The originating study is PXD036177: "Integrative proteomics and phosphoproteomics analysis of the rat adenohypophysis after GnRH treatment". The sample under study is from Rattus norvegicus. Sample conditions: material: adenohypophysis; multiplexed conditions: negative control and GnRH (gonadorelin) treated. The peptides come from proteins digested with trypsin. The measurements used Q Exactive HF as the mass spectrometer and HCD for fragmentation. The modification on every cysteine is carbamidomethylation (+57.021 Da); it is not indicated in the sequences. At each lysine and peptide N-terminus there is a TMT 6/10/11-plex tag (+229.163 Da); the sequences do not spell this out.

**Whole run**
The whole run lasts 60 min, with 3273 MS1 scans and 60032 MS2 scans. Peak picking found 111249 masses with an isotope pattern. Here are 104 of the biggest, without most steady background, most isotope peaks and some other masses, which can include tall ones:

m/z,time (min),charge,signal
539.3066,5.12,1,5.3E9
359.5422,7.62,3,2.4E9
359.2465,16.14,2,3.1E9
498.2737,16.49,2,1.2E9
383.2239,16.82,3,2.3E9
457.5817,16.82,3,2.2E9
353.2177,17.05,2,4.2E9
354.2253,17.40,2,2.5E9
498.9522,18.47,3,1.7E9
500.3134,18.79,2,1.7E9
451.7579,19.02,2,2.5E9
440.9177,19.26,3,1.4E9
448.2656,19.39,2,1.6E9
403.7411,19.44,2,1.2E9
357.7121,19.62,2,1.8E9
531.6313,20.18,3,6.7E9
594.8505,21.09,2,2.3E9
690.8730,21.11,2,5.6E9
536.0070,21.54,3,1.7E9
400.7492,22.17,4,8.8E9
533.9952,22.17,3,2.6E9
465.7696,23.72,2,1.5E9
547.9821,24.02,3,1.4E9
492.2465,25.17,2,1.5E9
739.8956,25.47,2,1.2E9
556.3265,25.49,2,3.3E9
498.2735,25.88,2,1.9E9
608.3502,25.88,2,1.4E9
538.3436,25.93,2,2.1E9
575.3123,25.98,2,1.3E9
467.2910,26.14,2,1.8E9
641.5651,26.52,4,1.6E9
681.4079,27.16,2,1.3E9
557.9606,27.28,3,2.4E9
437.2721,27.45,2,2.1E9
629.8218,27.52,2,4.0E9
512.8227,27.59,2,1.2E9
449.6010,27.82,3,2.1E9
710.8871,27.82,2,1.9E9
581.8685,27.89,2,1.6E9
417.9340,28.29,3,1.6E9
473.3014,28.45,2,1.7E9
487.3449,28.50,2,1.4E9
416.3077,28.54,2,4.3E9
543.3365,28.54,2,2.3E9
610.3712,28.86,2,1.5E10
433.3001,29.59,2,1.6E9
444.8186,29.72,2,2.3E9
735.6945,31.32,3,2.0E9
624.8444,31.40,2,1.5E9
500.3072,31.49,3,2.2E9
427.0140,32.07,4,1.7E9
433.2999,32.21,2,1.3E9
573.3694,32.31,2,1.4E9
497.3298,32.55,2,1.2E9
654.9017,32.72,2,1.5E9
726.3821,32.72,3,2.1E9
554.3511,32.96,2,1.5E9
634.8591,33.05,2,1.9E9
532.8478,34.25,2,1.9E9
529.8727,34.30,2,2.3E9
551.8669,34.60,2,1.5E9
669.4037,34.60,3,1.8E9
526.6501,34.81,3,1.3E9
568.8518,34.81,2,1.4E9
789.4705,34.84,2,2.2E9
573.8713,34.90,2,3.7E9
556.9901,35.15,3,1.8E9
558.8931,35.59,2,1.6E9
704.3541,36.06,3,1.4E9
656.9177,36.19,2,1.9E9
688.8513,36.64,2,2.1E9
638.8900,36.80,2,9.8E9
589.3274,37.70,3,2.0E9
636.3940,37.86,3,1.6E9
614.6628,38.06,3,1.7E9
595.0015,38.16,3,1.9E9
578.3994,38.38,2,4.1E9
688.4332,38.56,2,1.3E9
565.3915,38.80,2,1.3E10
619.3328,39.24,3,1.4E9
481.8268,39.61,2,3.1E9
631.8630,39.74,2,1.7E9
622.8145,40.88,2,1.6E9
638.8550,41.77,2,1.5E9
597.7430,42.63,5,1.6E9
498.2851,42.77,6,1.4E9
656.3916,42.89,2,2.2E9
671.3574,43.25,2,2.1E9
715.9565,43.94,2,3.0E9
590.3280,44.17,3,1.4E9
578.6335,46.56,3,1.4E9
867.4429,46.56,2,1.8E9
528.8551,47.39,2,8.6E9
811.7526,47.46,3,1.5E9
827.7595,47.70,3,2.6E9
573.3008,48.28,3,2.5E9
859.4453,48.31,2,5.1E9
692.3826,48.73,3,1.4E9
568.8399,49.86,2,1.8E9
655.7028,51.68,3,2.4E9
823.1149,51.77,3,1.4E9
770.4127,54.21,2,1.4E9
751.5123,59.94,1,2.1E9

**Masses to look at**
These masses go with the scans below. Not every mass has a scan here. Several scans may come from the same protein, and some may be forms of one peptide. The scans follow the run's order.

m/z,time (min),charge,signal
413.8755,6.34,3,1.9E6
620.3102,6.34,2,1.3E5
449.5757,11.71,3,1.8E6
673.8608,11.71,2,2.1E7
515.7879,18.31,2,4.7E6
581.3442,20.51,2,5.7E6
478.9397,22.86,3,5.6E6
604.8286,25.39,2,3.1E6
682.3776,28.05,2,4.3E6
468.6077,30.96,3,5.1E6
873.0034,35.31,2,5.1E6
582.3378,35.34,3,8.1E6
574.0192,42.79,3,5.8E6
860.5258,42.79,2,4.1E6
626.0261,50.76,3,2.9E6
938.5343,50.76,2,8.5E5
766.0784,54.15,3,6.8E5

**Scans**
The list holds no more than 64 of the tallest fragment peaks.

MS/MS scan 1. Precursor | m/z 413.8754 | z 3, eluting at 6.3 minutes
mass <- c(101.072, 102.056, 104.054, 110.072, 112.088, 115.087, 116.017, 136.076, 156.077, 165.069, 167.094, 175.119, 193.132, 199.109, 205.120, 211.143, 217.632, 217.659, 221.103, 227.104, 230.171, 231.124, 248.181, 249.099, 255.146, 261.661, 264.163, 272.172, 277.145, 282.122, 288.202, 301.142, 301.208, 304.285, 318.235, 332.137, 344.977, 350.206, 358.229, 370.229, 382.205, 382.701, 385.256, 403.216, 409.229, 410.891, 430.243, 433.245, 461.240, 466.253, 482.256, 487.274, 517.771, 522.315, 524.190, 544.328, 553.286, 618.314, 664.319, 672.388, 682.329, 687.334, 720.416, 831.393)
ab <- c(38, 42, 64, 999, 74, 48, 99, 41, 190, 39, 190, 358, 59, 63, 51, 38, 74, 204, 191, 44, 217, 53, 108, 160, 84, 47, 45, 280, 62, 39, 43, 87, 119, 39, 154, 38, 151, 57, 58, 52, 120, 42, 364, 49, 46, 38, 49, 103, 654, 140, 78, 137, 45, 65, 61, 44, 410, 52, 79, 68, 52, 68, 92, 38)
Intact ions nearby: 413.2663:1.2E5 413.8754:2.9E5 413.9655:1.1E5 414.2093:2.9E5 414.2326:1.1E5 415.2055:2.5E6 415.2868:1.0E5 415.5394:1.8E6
Fragment matches: y(1)+ +R = 175.12, y(2)+ +P = 272.17, y(3)+ +H = 409.23, y(3)++ = 205.12, y(4)+ +G = 466.25, y(5)+ +S = 553.29, y(5)++ = 277.15, y(6)+ +E = 682.33, b(1)+ +A = 301.21, b(2)+ +C = 461.24, b(4)+ +PE = 687.33, b(6)+ +SG = 831.39, y(2)-NH3+ = 255.15, y(6)-H2O+ = 664.32, a(2)+ = 433.25, int. PE-CO = 199.11, int. PE = 227.10, int. SGH = 282.12, imm E = 102.06, imm H = 110.07, imm R-NH3 = 112.09, cleaved tag = 230.17
Putative peptide: ACPESGHPR, probability 99%
Protein: SID1 transmembrane family member 2 (Sidt2, D3ZEH5)

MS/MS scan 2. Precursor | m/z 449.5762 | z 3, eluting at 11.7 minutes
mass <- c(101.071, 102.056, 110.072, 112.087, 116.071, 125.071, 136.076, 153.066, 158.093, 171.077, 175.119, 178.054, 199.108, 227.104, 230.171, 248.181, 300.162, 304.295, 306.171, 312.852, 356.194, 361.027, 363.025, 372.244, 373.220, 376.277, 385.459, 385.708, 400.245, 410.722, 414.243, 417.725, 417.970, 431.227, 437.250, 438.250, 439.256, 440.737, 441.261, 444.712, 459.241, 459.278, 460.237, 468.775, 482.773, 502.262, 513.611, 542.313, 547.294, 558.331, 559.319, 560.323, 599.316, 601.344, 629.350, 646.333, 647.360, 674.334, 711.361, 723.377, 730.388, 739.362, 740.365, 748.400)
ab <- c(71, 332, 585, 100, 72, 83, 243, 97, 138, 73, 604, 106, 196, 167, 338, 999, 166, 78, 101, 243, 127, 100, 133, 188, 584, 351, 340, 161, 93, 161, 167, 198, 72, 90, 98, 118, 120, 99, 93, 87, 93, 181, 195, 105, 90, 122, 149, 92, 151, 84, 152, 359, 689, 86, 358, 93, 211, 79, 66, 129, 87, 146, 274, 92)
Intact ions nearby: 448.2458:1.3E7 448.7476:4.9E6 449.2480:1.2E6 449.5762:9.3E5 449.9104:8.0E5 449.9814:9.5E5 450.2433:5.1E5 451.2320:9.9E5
Fragment matches: y(1)+ +R = 175.12, y(3)+ +PT = 373.22, y(4)+ +E = 502.26, y(5)+ +P = 599.32, y(5)++ = 300.16, b(2)+ +AA = 372.24, b(3)+ +S = 459.28, b(4)+ +T = 560.32, b(5)+ +S = 647.36, b(6)+ +T = 748.40, y(1)-NH3+ = 158.09, y(3)-NH3+ = 356.19, b(4)-H2O+ = 542.31, b(5)-H2O+ = 629.35, b(6)-H2O+ = 730.39, imm E = 102.06, imm R-NH3 = 112.09, cleaved tag = 230.17
Putative peptide: AASTSTPEPTR, probability 99%
Protein: ENAH, actin regulator (Enah, A0A8I6GMP8)

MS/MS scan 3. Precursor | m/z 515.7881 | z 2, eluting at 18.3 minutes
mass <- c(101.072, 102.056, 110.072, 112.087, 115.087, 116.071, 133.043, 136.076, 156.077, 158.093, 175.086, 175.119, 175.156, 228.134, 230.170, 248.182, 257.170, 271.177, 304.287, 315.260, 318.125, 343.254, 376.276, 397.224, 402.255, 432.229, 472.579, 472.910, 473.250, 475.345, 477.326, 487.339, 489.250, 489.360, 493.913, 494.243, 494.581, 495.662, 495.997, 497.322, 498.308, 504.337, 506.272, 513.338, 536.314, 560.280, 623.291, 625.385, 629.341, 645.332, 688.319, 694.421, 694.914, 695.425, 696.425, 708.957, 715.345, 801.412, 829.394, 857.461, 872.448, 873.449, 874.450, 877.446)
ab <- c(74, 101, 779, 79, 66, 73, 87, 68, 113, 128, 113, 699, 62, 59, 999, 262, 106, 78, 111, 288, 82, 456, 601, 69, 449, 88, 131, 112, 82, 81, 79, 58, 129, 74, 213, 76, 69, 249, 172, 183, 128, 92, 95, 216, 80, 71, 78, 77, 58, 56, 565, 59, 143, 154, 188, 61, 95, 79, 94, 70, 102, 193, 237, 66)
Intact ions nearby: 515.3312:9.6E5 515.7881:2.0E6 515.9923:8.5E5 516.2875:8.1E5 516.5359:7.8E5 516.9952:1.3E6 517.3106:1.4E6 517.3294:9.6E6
Fragment matches: y(1)+ +R = 175.12, y(6)+ = 688.32, b(1)+ +L = 343.25, b(3)+ +PG = 497.32, b(4)+ +Q = 625.39, b(5)+ +A = 696.43, y(1)-NH3+ = 158.09, y(2)-NH3+ = 318.13, a(1)+ = 315.26, imm Q = 101.07, imm R-NH3 = 112.09, imm C(cam) = 133.04, cleaved tag = 230.17
Putative peptide: LPGQACR, probability 90%
Protein: Jouberin (Ahi1, Q6DTM3)

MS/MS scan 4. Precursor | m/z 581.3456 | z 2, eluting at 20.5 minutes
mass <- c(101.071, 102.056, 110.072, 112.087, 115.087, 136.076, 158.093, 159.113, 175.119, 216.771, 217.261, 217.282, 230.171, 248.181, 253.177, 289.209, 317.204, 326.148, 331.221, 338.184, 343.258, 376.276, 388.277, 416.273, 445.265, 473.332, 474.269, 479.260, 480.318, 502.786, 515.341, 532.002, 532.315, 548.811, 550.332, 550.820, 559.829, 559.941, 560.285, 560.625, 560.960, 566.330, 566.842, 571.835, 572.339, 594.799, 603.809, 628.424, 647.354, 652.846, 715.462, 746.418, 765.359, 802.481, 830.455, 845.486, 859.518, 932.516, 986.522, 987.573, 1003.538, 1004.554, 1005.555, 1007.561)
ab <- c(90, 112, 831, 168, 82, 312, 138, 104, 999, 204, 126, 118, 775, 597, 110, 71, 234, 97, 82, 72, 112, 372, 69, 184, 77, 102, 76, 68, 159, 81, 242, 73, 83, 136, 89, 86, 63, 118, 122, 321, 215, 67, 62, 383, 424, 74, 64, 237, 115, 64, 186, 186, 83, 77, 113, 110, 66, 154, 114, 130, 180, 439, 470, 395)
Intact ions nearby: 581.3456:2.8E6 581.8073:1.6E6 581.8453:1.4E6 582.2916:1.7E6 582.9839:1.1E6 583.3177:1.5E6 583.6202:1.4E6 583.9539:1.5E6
Fragment matches: y(1)+ +R = 175.12, y(6)+ = 647.35, y(7)+ +V = 746.42, y(8)+ +V = 845.49, b(1)+ +S = 317.20, b(2)+ +V = 416.27, b(3)+ +V = 515.34, b(4)+ +L = 628.42, b(5)+ +S = 715.46, b(6)+ +S = 802.48, b(7)+ +G = 859.52, b(8)+ +Q = 987.57, y(1)-NH3+ = 158.09, a(1)+ = 289.21, a(2)+ = 388.28, parent-H2O++ = 572.34, imm Q = 101.07, imm R-NH3 = 112.09, cleaved tag = 230.17
Putative peptide: SVVLSSGQR, probability 99%
Protein: Desmocollin 2 (Dsc2, D3ZJR7)

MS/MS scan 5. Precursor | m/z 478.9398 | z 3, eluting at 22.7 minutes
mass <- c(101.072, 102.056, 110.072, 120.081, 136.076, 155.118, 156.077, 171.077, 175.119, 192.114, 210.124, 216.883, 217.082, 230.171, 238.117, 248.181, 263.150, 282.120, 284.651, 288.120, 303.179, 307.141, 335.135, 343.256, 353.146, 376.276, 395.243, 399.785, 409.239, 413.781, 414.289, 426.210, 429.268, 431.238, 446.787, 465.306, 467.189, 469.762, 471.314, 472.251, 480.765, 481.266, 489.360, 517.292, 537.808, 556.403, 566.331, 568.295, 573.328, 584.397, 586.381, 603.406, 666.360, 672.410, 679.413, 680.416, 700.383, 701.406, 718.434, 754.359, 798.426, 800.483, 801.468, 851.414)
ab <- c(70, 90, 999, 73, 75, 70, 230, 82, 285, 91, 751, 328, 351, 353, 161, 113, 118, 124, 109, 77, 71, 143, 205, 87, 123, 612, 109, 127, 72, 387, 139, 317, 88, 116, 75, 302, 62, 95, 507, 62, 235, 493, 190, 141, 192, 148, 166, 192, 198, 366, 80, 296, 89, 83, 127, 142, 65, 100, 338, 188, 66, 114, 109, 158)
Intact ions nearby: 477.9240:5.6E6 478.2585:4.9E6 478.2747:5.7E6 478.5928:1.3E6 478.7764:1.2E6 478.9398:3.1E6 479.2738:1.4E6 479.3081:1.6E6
Fragment matches: y(1)+ +R = 175.12, y(2)+ +Q = 303.18, y(3)+ +Q = 431.24, y(4)+ +H = 568.30, y(4)++ = 284.65, y(6)+ +GE = 754.36, y(7)+ +P = 851.41, y(7)++ = 426.21, b(1)+ +L = 343.26, b(2)+ +A = 414.29, b(3)+ +G = 471.31, b(4)+ +L = 584.40, a(4)+ = 556.40, imm Q = 101.07, imm E = 102.06, imm H = 110.07, cleaved tag = 230.17
Putative peptide: LAGLPGEHQQR, probability 99%
Protein: Sidekick cell adhesion molecule 1 (Sdk1, A0A8I6A427)

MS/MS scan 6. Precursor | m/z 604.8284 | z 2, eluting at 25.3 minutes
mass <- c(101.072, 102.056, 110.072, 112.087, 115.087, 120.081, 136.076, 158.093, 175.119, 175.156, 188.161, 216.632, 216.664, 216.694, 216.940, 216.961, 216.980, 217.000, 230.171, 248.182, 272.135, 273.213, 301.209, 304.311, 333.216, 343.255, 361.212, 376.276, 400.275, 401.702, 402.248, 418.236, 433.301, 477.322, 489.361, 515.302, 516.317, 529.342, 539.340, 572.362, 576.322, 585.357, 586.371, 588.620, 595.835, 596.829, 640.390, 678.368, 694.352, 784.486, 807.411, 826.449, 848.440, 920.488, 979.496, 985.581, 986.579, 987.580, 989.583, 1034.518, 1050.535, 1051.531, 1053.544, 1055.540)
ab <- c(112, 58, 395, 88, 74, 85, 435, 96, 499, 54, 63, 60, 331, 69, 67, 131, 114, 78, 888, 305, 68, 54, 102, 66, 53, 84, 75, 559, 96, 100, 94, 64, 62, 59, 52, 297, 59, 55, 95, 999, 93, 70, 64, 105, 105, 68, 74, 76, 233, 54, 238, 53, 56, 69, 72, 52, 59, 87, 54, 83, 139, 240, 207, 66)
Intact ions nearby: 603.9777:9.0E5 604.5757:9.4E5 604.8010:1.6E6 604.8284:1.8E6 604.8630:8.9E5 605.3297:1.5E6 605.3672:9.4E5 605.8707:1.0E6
Fragment matches: y(1)+ +R = 175.12, y(3)+ +LN = 402.25, y(5)+ +YE = 694.35, b(1)+ +A = 301.21, b(2)+ +V = 400.28, b(3)+ +D = 515.30, b(4)+ +Y = 678.37, b(5)+ +E = 807.41, b(6)+ +L = 920.49, y(1)-NH3+ = 158.09, y(2)-NH3+ = 272.14, a(1)+ = 273.21, imm E = 102.06, imm R-NH3 = 112.09, imm Y = 136.08, cleaved tag = 230.17
Putative peptide: AVDYELNR, probability 99%
Protein: Cadherin-4 (Cdh4, A0A0G2K728)

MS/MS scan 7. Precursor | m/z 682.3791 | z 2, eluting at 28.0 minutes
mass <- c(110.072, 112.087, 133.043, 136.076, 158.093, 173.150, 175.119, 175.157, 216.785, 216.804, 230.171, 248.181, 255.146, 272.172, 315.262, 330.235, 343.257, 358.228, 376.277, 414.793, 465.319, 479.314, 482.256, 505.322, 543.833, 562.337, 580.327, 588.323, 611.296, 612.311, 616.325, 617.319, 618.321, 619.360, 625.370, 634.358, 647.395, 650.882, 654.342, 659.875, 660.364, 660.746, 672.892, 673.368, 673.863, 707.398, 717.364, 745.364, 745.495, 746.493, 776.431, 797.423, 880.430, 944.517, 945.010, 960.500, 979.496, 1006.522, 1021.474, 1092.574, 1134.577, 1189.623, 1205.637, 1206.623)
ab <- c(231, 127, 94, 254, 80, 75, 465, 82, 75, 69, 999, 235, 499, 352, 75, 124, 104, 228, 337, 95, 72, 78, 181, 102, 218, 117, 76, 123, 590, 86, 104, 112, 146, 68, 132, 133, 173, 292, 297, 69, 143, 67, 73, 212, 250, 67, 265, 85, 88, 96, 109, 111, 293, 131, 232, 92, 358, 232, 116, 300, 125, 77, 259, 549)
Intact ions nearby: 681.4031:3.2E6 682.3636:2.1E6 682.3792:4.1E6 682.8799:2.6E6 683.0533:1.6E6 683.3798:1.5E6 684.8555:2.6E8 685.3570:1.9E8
Fragment matches: y(1)+ +R = 175.12, y(2)+ +P = 272.17, y(5)+ +YVL = 647.40, y(6)+ +E = 776.43, y(8)+ +TE = 1006.52, b(1)+ +Q = 358.23, b(3)+ +TE = 588.32, b(4)+ +E = 717.36, b(5)+ +Y = 880.43, b(6)+ +V = 979.50, b(7)+ +L = 1092.57, b(8)+ +P = 1189.62, y(1)-NH3+ = 158.09, y(2)-NH3+ = 255.15, a(1)+ = 330.24, parent-H2O++ = 673.37, parent-NH3++ = 673.86, imm R-NH3 = 112.09, imm Y = 136.08, cleaved tag = 230.17
Putative peptide: QTEEYVLPR, probability 99%
Protein: Glutamine-dependent NAD(+) synthetase (Nadsyn1, Q812E8)

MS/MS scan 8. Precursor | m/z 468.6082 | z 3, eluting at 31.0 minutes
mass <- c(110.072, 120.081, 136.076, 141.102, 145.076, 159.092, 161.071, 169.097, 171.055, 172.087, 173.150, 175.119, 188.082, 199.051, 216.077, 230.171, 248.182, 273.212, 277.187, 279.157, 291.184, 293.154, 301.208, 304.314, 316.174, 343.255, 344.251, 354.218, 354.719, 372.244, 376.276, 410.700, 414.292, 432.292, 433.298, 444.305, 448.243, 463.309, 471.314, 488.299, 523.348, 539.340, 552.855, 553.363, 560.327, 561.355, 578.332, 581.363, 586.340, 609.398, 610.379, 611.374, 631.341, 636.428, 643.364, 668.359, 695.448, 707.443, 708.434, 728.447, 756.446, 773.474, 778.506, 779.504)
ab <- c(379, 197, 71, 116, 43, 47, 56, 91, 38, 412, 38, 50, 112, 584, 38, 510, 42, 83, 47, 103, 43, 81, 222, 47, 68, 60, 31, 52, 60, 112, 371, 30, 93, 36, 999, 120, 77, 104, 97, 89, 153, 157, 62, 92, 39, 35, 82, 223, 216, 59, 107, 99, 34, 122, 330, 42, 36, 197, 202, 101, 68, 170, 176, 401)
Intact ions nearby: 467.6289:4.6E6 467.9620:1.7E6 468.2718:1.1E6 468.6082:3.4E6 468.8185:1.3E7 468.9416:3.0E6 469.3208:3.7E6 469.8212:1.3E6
Fragment matches: nothing assigned
Putative peptide: unidentified

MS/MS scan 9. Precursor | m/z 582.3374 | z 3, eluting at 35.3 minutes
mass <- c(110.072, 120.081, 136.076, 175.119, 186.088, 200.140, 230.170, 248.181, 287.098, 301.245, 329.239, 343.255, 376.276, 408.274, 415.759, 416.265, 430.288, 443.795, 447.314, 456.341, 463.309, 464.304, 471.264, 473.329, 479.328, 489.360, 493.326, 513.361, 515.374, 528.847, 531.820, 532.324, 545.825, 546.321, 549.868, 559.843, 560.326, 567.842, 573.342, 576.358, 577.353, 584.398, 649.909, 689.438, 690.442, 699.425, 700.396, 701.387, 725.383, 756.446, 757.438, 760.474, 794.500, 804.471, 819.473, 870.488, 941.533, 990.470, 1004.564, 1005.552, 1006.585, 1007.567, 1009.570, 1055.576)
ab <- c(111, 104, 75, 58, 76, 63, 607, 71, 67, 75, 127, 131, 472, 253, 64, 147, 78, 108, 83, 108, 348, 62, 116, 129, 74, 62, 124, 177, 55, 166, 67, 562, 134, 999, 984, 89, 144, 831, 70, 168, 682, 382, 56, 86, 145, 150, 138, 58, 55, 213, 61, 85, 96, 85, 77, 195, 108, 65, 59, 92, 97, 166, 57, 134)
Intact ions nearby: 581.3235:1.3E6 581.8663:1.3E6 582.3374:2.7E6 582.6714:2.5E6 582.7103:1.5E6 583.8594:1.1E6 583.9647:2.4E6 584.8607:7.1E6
Fragment matches: y(1)+ +K = 376.28, y(2)+ +S = 463.31, y(3)+ +N = 577.35, y(4)+ +I = 690.44, b(1)+ +L = 343.26, b(2)+ +L = 456.34, b(3)+ +G = 513.36, b(4)+ +A = 584.40, b(5)+ +N(deam) = 699.43, b(6)+ +G = 756.45, b(7)+ +N = 870.49, b(8)+ +A = 941.53, b(9)+ +N = 1055.58, y(3)-NH3+ = 560.33, int. N(deam)GN = 287.10, cleaved tag = 230.17
Putative peptide: LLGAN(deam)GNANINSK, probability 99%
Protein: Jouberin (Ahi1, Q6DTM3)

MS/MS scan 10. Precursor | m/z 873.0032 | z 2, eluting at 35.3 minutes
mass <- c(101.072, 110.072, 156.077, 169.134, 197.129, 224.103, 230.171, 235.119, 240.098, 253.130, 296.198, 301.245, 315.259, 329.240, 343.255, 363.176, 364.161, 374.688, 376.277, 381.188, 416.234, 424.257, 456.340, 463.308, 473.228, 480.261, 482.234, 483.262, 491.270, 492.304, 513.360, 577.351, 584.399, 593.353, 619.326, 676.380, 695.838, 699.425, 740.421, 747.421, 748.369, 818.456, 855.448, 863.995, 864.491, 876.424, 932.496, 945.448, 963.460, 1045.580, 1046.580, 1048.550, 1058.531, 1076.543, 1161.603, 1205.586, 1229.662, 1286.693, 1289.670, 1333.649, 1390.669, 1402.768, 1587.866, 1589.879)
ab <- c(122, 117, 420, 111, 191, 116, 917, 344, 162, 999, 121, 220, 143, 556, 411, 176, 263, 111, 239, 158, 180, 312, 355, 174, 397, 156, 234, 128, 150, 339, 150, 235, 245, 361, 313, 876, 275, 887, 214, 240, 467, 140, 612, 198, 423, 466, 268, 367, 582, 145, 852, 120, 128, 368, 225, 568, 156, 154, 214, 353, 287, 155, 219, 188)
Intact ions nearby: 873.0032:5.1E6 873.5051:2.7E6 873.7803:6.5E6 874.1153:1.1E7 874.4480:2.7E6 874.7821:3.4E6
Same neutral mass as scan 9, at another charge and at about the same time. Shared peaks include scan 9's b(1)+, b(2)+, b(3)+, b(4)+, b(5)+, y(1)+, y(2)+ and y(3)+.
Fragment matches: y(1)+ +K = 376.28, y(2)+ +S = 463.31, y(3)+ +N = 577.35, y(8)+ = 1046.58, y(9)+ +N(deam) = 1161.60, y(11)+ +GA = 1289.67, b(1)+ +L = 343.26, b(2)+ +L = 456.34, b(3)+ +G = 513.36, b(4)+ +A = 584.40, b(5)+ +N(deam) = 699.43, a(1)+ = 315.26, parent-H2O++ = 864.00, parent-NH3++ = 864.49, cleaved tag = 230.17
Putative peptide: LLGAN(deam)GNANINSK, probability 99%
Protein: Jouberin (Ahi1, Q6DTM3)

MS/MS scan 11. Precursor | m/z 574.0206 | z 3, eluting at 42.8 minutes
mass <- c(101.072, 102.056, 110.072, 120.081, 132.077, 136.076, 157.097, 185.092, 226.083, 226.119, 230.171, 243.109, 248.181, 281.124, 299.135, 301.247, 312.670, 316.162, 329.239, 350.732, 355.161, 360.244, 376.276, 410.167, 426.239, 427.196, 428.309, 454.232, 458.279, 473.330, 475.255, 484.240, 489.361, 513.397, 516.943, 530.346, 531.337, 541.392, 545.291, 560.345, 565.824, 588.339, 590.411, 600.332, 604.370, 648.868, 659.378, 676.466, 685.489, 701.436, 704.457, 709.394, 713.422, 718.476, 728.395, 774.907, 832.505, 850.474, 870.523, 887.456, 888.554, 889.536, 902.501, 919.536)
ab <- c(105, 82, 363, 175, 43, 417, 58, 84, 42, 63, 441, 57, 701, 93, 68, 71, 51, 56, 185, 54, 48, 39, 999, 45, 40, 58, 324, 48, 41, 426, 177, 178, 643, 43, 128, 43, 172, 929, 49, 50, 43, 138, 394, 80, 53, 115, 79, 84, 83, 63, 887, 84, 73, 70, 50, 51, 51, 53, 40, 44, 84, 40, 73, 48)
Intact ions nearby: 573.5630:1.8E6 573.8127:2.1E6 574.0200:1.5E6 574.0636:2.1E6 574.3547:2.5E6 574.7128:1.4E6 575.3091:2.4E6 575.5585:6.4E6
Fragment matches: y(1)+ +K = 376.28, y(2)+ +L = 489.36, y(3)+ +T = 590.41, y(4)+ +Q = 718.48, y(5)+ +N = 832.51, y(6)+ +S = 919.54, b(1)+ +V = 329.24, b(2)+ +V = 428.31, b(3)+ +L = 541.39, b(4)+ +Y = 704.46, b(6)+ +PS = 888.55, y(4)-NH3+ = 701.44, y(4)-H2O++ = 350.73, b(6)-H2O+ = 870.52, a(1)+ = 301.25, a(3)+ = 513.40, a(4)+ = 676.47, int. PS-CO = 157.10, int. PS = 185.09, int. NQ = 243.11, int. PSN-H2O = 281.12, int. PSN = 299.14, int. PSNQ = 427.20, imm Q = 101.07, imm Y = 136.08, cleaved tag = 230.17
Putative peptide: VVLYPSNQTLK, probability 99%
Protein: Probable tRNA(His) guanylyltransferase (Thg1l, Q5M965)

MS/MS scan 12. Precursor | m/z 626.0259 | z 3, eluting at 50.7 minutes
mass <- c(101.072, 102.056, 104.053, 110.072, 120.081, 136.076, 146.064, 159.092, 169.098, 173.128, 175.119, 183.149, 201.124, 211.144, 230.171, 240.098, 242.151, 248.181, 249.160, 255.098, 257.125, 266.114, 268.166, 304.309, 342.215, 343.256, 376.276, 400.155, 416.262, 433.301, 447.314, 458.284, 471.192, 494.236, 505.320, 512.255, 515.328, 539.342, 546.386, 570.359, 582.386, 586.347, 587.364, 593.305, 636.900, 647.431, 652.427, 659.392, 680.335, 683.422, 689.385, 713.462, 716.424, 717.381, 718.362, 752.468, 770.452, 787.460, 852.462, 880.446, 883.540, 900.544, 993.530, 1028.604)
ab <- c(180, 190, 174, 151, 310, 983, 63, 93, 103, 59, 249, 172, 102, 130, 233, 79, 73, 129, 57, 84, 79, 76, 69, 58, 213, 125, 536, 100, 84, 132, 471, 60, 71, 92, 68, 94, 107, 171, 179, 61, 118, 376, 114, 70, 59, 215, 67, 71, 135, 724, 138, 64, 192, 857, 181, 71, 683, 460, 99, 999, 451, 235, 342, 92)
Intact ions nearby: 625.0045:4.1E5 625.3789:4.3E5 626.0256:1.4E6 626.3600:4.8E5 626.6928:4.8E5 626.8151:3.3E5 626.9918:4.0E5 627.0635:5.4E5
Fragment matches: y(1)+ +R = 175.12, y(3)+ +LQ = 416.26, y(4)+ +V = 515.33, y(6)+ +PA = 683.42, y(6)++ = 342.22, y(7)+ +S = 770.45, y(8)+ +L = 883.54, b(1)+ +I = 343.26, b(2)+ +N(deam) = 458.28, b(4)+ +AG = 586.35, b(5)+ +M = 717.38, b(6)+ +Y = 880.45, b(7)+ +I = 993.53, a(5)+ = 689.39, int. PA = 169.10, int. LS-CO = 173.13, int. LS = 201.12, int. LQ = 242.15, int. PAV = 268.17, imm Q = 101.07, imm M = 104.05, imm Y = 136.08, cleaved tag = 230.17
Putative peptide: IN(deam)AGMYILSPAVLQR, probability 99%
Protein: Mannose-1-phosphate guanylyltransferase catalytic subunit beta (Gmppb, A6I329)

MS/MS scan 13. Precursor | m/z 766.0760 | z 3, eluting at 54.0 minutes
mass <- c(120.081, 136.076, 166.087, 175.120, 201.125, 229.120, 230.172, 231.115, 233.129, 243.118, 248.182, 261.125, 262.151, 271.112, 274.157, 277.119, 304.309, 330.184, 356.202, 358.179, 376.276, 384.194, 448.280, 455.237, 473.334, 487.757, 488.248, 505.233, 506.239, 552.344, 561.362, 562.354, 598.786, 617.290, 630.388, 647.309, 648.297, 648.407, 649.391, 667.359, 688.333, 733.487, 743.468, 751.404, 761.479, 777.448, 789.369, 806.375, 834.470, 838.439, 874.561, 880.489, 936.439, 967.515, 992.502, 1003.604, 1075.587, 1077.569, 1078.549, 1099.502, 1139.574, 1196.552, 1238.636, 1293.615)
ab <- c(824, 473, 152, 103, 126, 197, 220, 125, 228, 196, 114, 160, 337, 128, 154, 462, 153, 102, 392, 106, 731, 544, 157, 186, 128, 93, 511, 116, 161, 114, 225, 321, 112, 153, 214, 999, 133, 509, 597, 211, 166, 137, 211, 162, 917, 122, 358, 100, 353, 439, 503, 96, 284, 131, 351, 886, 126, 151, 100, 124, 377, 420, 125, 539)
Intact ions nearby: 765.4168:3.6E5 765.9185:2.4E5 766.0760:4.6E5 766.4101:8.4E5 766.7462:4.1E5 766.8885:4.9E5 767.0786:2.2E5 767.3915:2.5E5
Fragment matches: y(1)+ +R = 175.12, y(2)+ +S = 262.15, y(4)+ +PE = 488.25, y(5)+ +E = 617.29, y(6)+ +A = 688.33, y(7)+ +T = 789.37, y(8)+ +F = 936.44, y(9)+ +Y = 1099.50, y(10)+ +P = 1196.55, y(10)++ = 598.79, y(11)+ +P = 1293.62, y(11)++ = 647.31, b(2)+ +AF = 448.28, b(3)+ +L = 561.36, b(5)+ +SI = 761.48, b(6)+ +I = 874.56, b(7)+ +E = 1003.60, b(4)-H2O+ = 630.39, b(5)-H2O+ = 743.47, a(5)+ = 733.49, int. LS = 201.13, int. PY-CO = 233.13, int. PY = 261.13, int. PPY = 358.18, imm F = 120.08, imm Y = 136.08, cleaved tag = 230.17
Putative peptide: AFLSIIEPPYFTAEPESR, probability 99%
Protein: Sidekick cell adhesion molecule 1 (Sdk1, A0A8I6A427)

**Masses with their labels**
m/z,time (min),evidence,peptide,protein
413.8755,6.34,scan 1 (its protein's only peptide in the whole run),ACPESGHPR,Sidt2 (rests on one peptide)
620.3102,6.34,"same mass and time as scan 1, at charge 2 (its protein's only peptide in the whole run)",ACPESGHPR,Sidt2 (rests on one peptide)
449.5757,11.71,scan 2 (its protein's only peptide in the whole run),AASTSTPEPTR,Enah (rests on one peptide)
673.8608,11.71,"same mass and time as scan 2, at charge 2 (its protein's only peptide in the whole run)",AASTSTPEPTR,Enah (rests on one peptide)
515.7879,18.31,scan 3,LPGQACR,Ahi1
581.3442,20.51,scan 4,SVVLSSGQR,Dsc2
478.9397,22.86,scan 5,LAGLPGEHQQR,Sdk1
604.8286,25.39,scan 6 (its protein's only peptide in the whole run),AVDYELNR,Cdh4 (rests on one peptide)
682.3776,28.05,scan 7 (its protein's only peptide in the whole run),QTEEYVLPR,Nadsyn1 (rests on one peptide)
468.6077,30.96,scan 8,no label,-
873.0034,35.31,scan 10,LLGAN(deam)GNANINSK,Ahi1
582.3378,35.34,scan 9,LLGAN(deam)GNANINSK,Ahi1
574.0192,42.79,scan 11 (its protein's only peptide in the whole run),VVLYPSNQTLK,Thg1l (rests on one peptide)
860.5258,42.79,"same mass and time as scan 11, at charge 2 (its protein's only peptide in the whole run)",VVLYPSNQTLK,Thg1l (rests on one peptide)
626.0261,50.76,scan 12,IN(deam)AGMYILSPAVLQR,Gmppb
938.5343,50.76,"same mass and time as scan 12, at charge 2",IN(deam)AGMYILSPAVLQR,Gmppb
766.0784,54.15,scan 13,AFLSIIEPPYFTAEPESR,Sdk1

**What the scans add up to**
- Scans 3, 9 and 10: 2 peptides of Jouberin (Ahi1, Q6DTM3). These scans cover residues 332-344 and 441-447 of its 1047 residues.
- Scans 5 and 13: 2 peptides of Sidekick cell adhesion molecule 1 (Sdk1, A0A8I6A427). These scans cover residues 473-490 and 905-915 of its 2306 residues.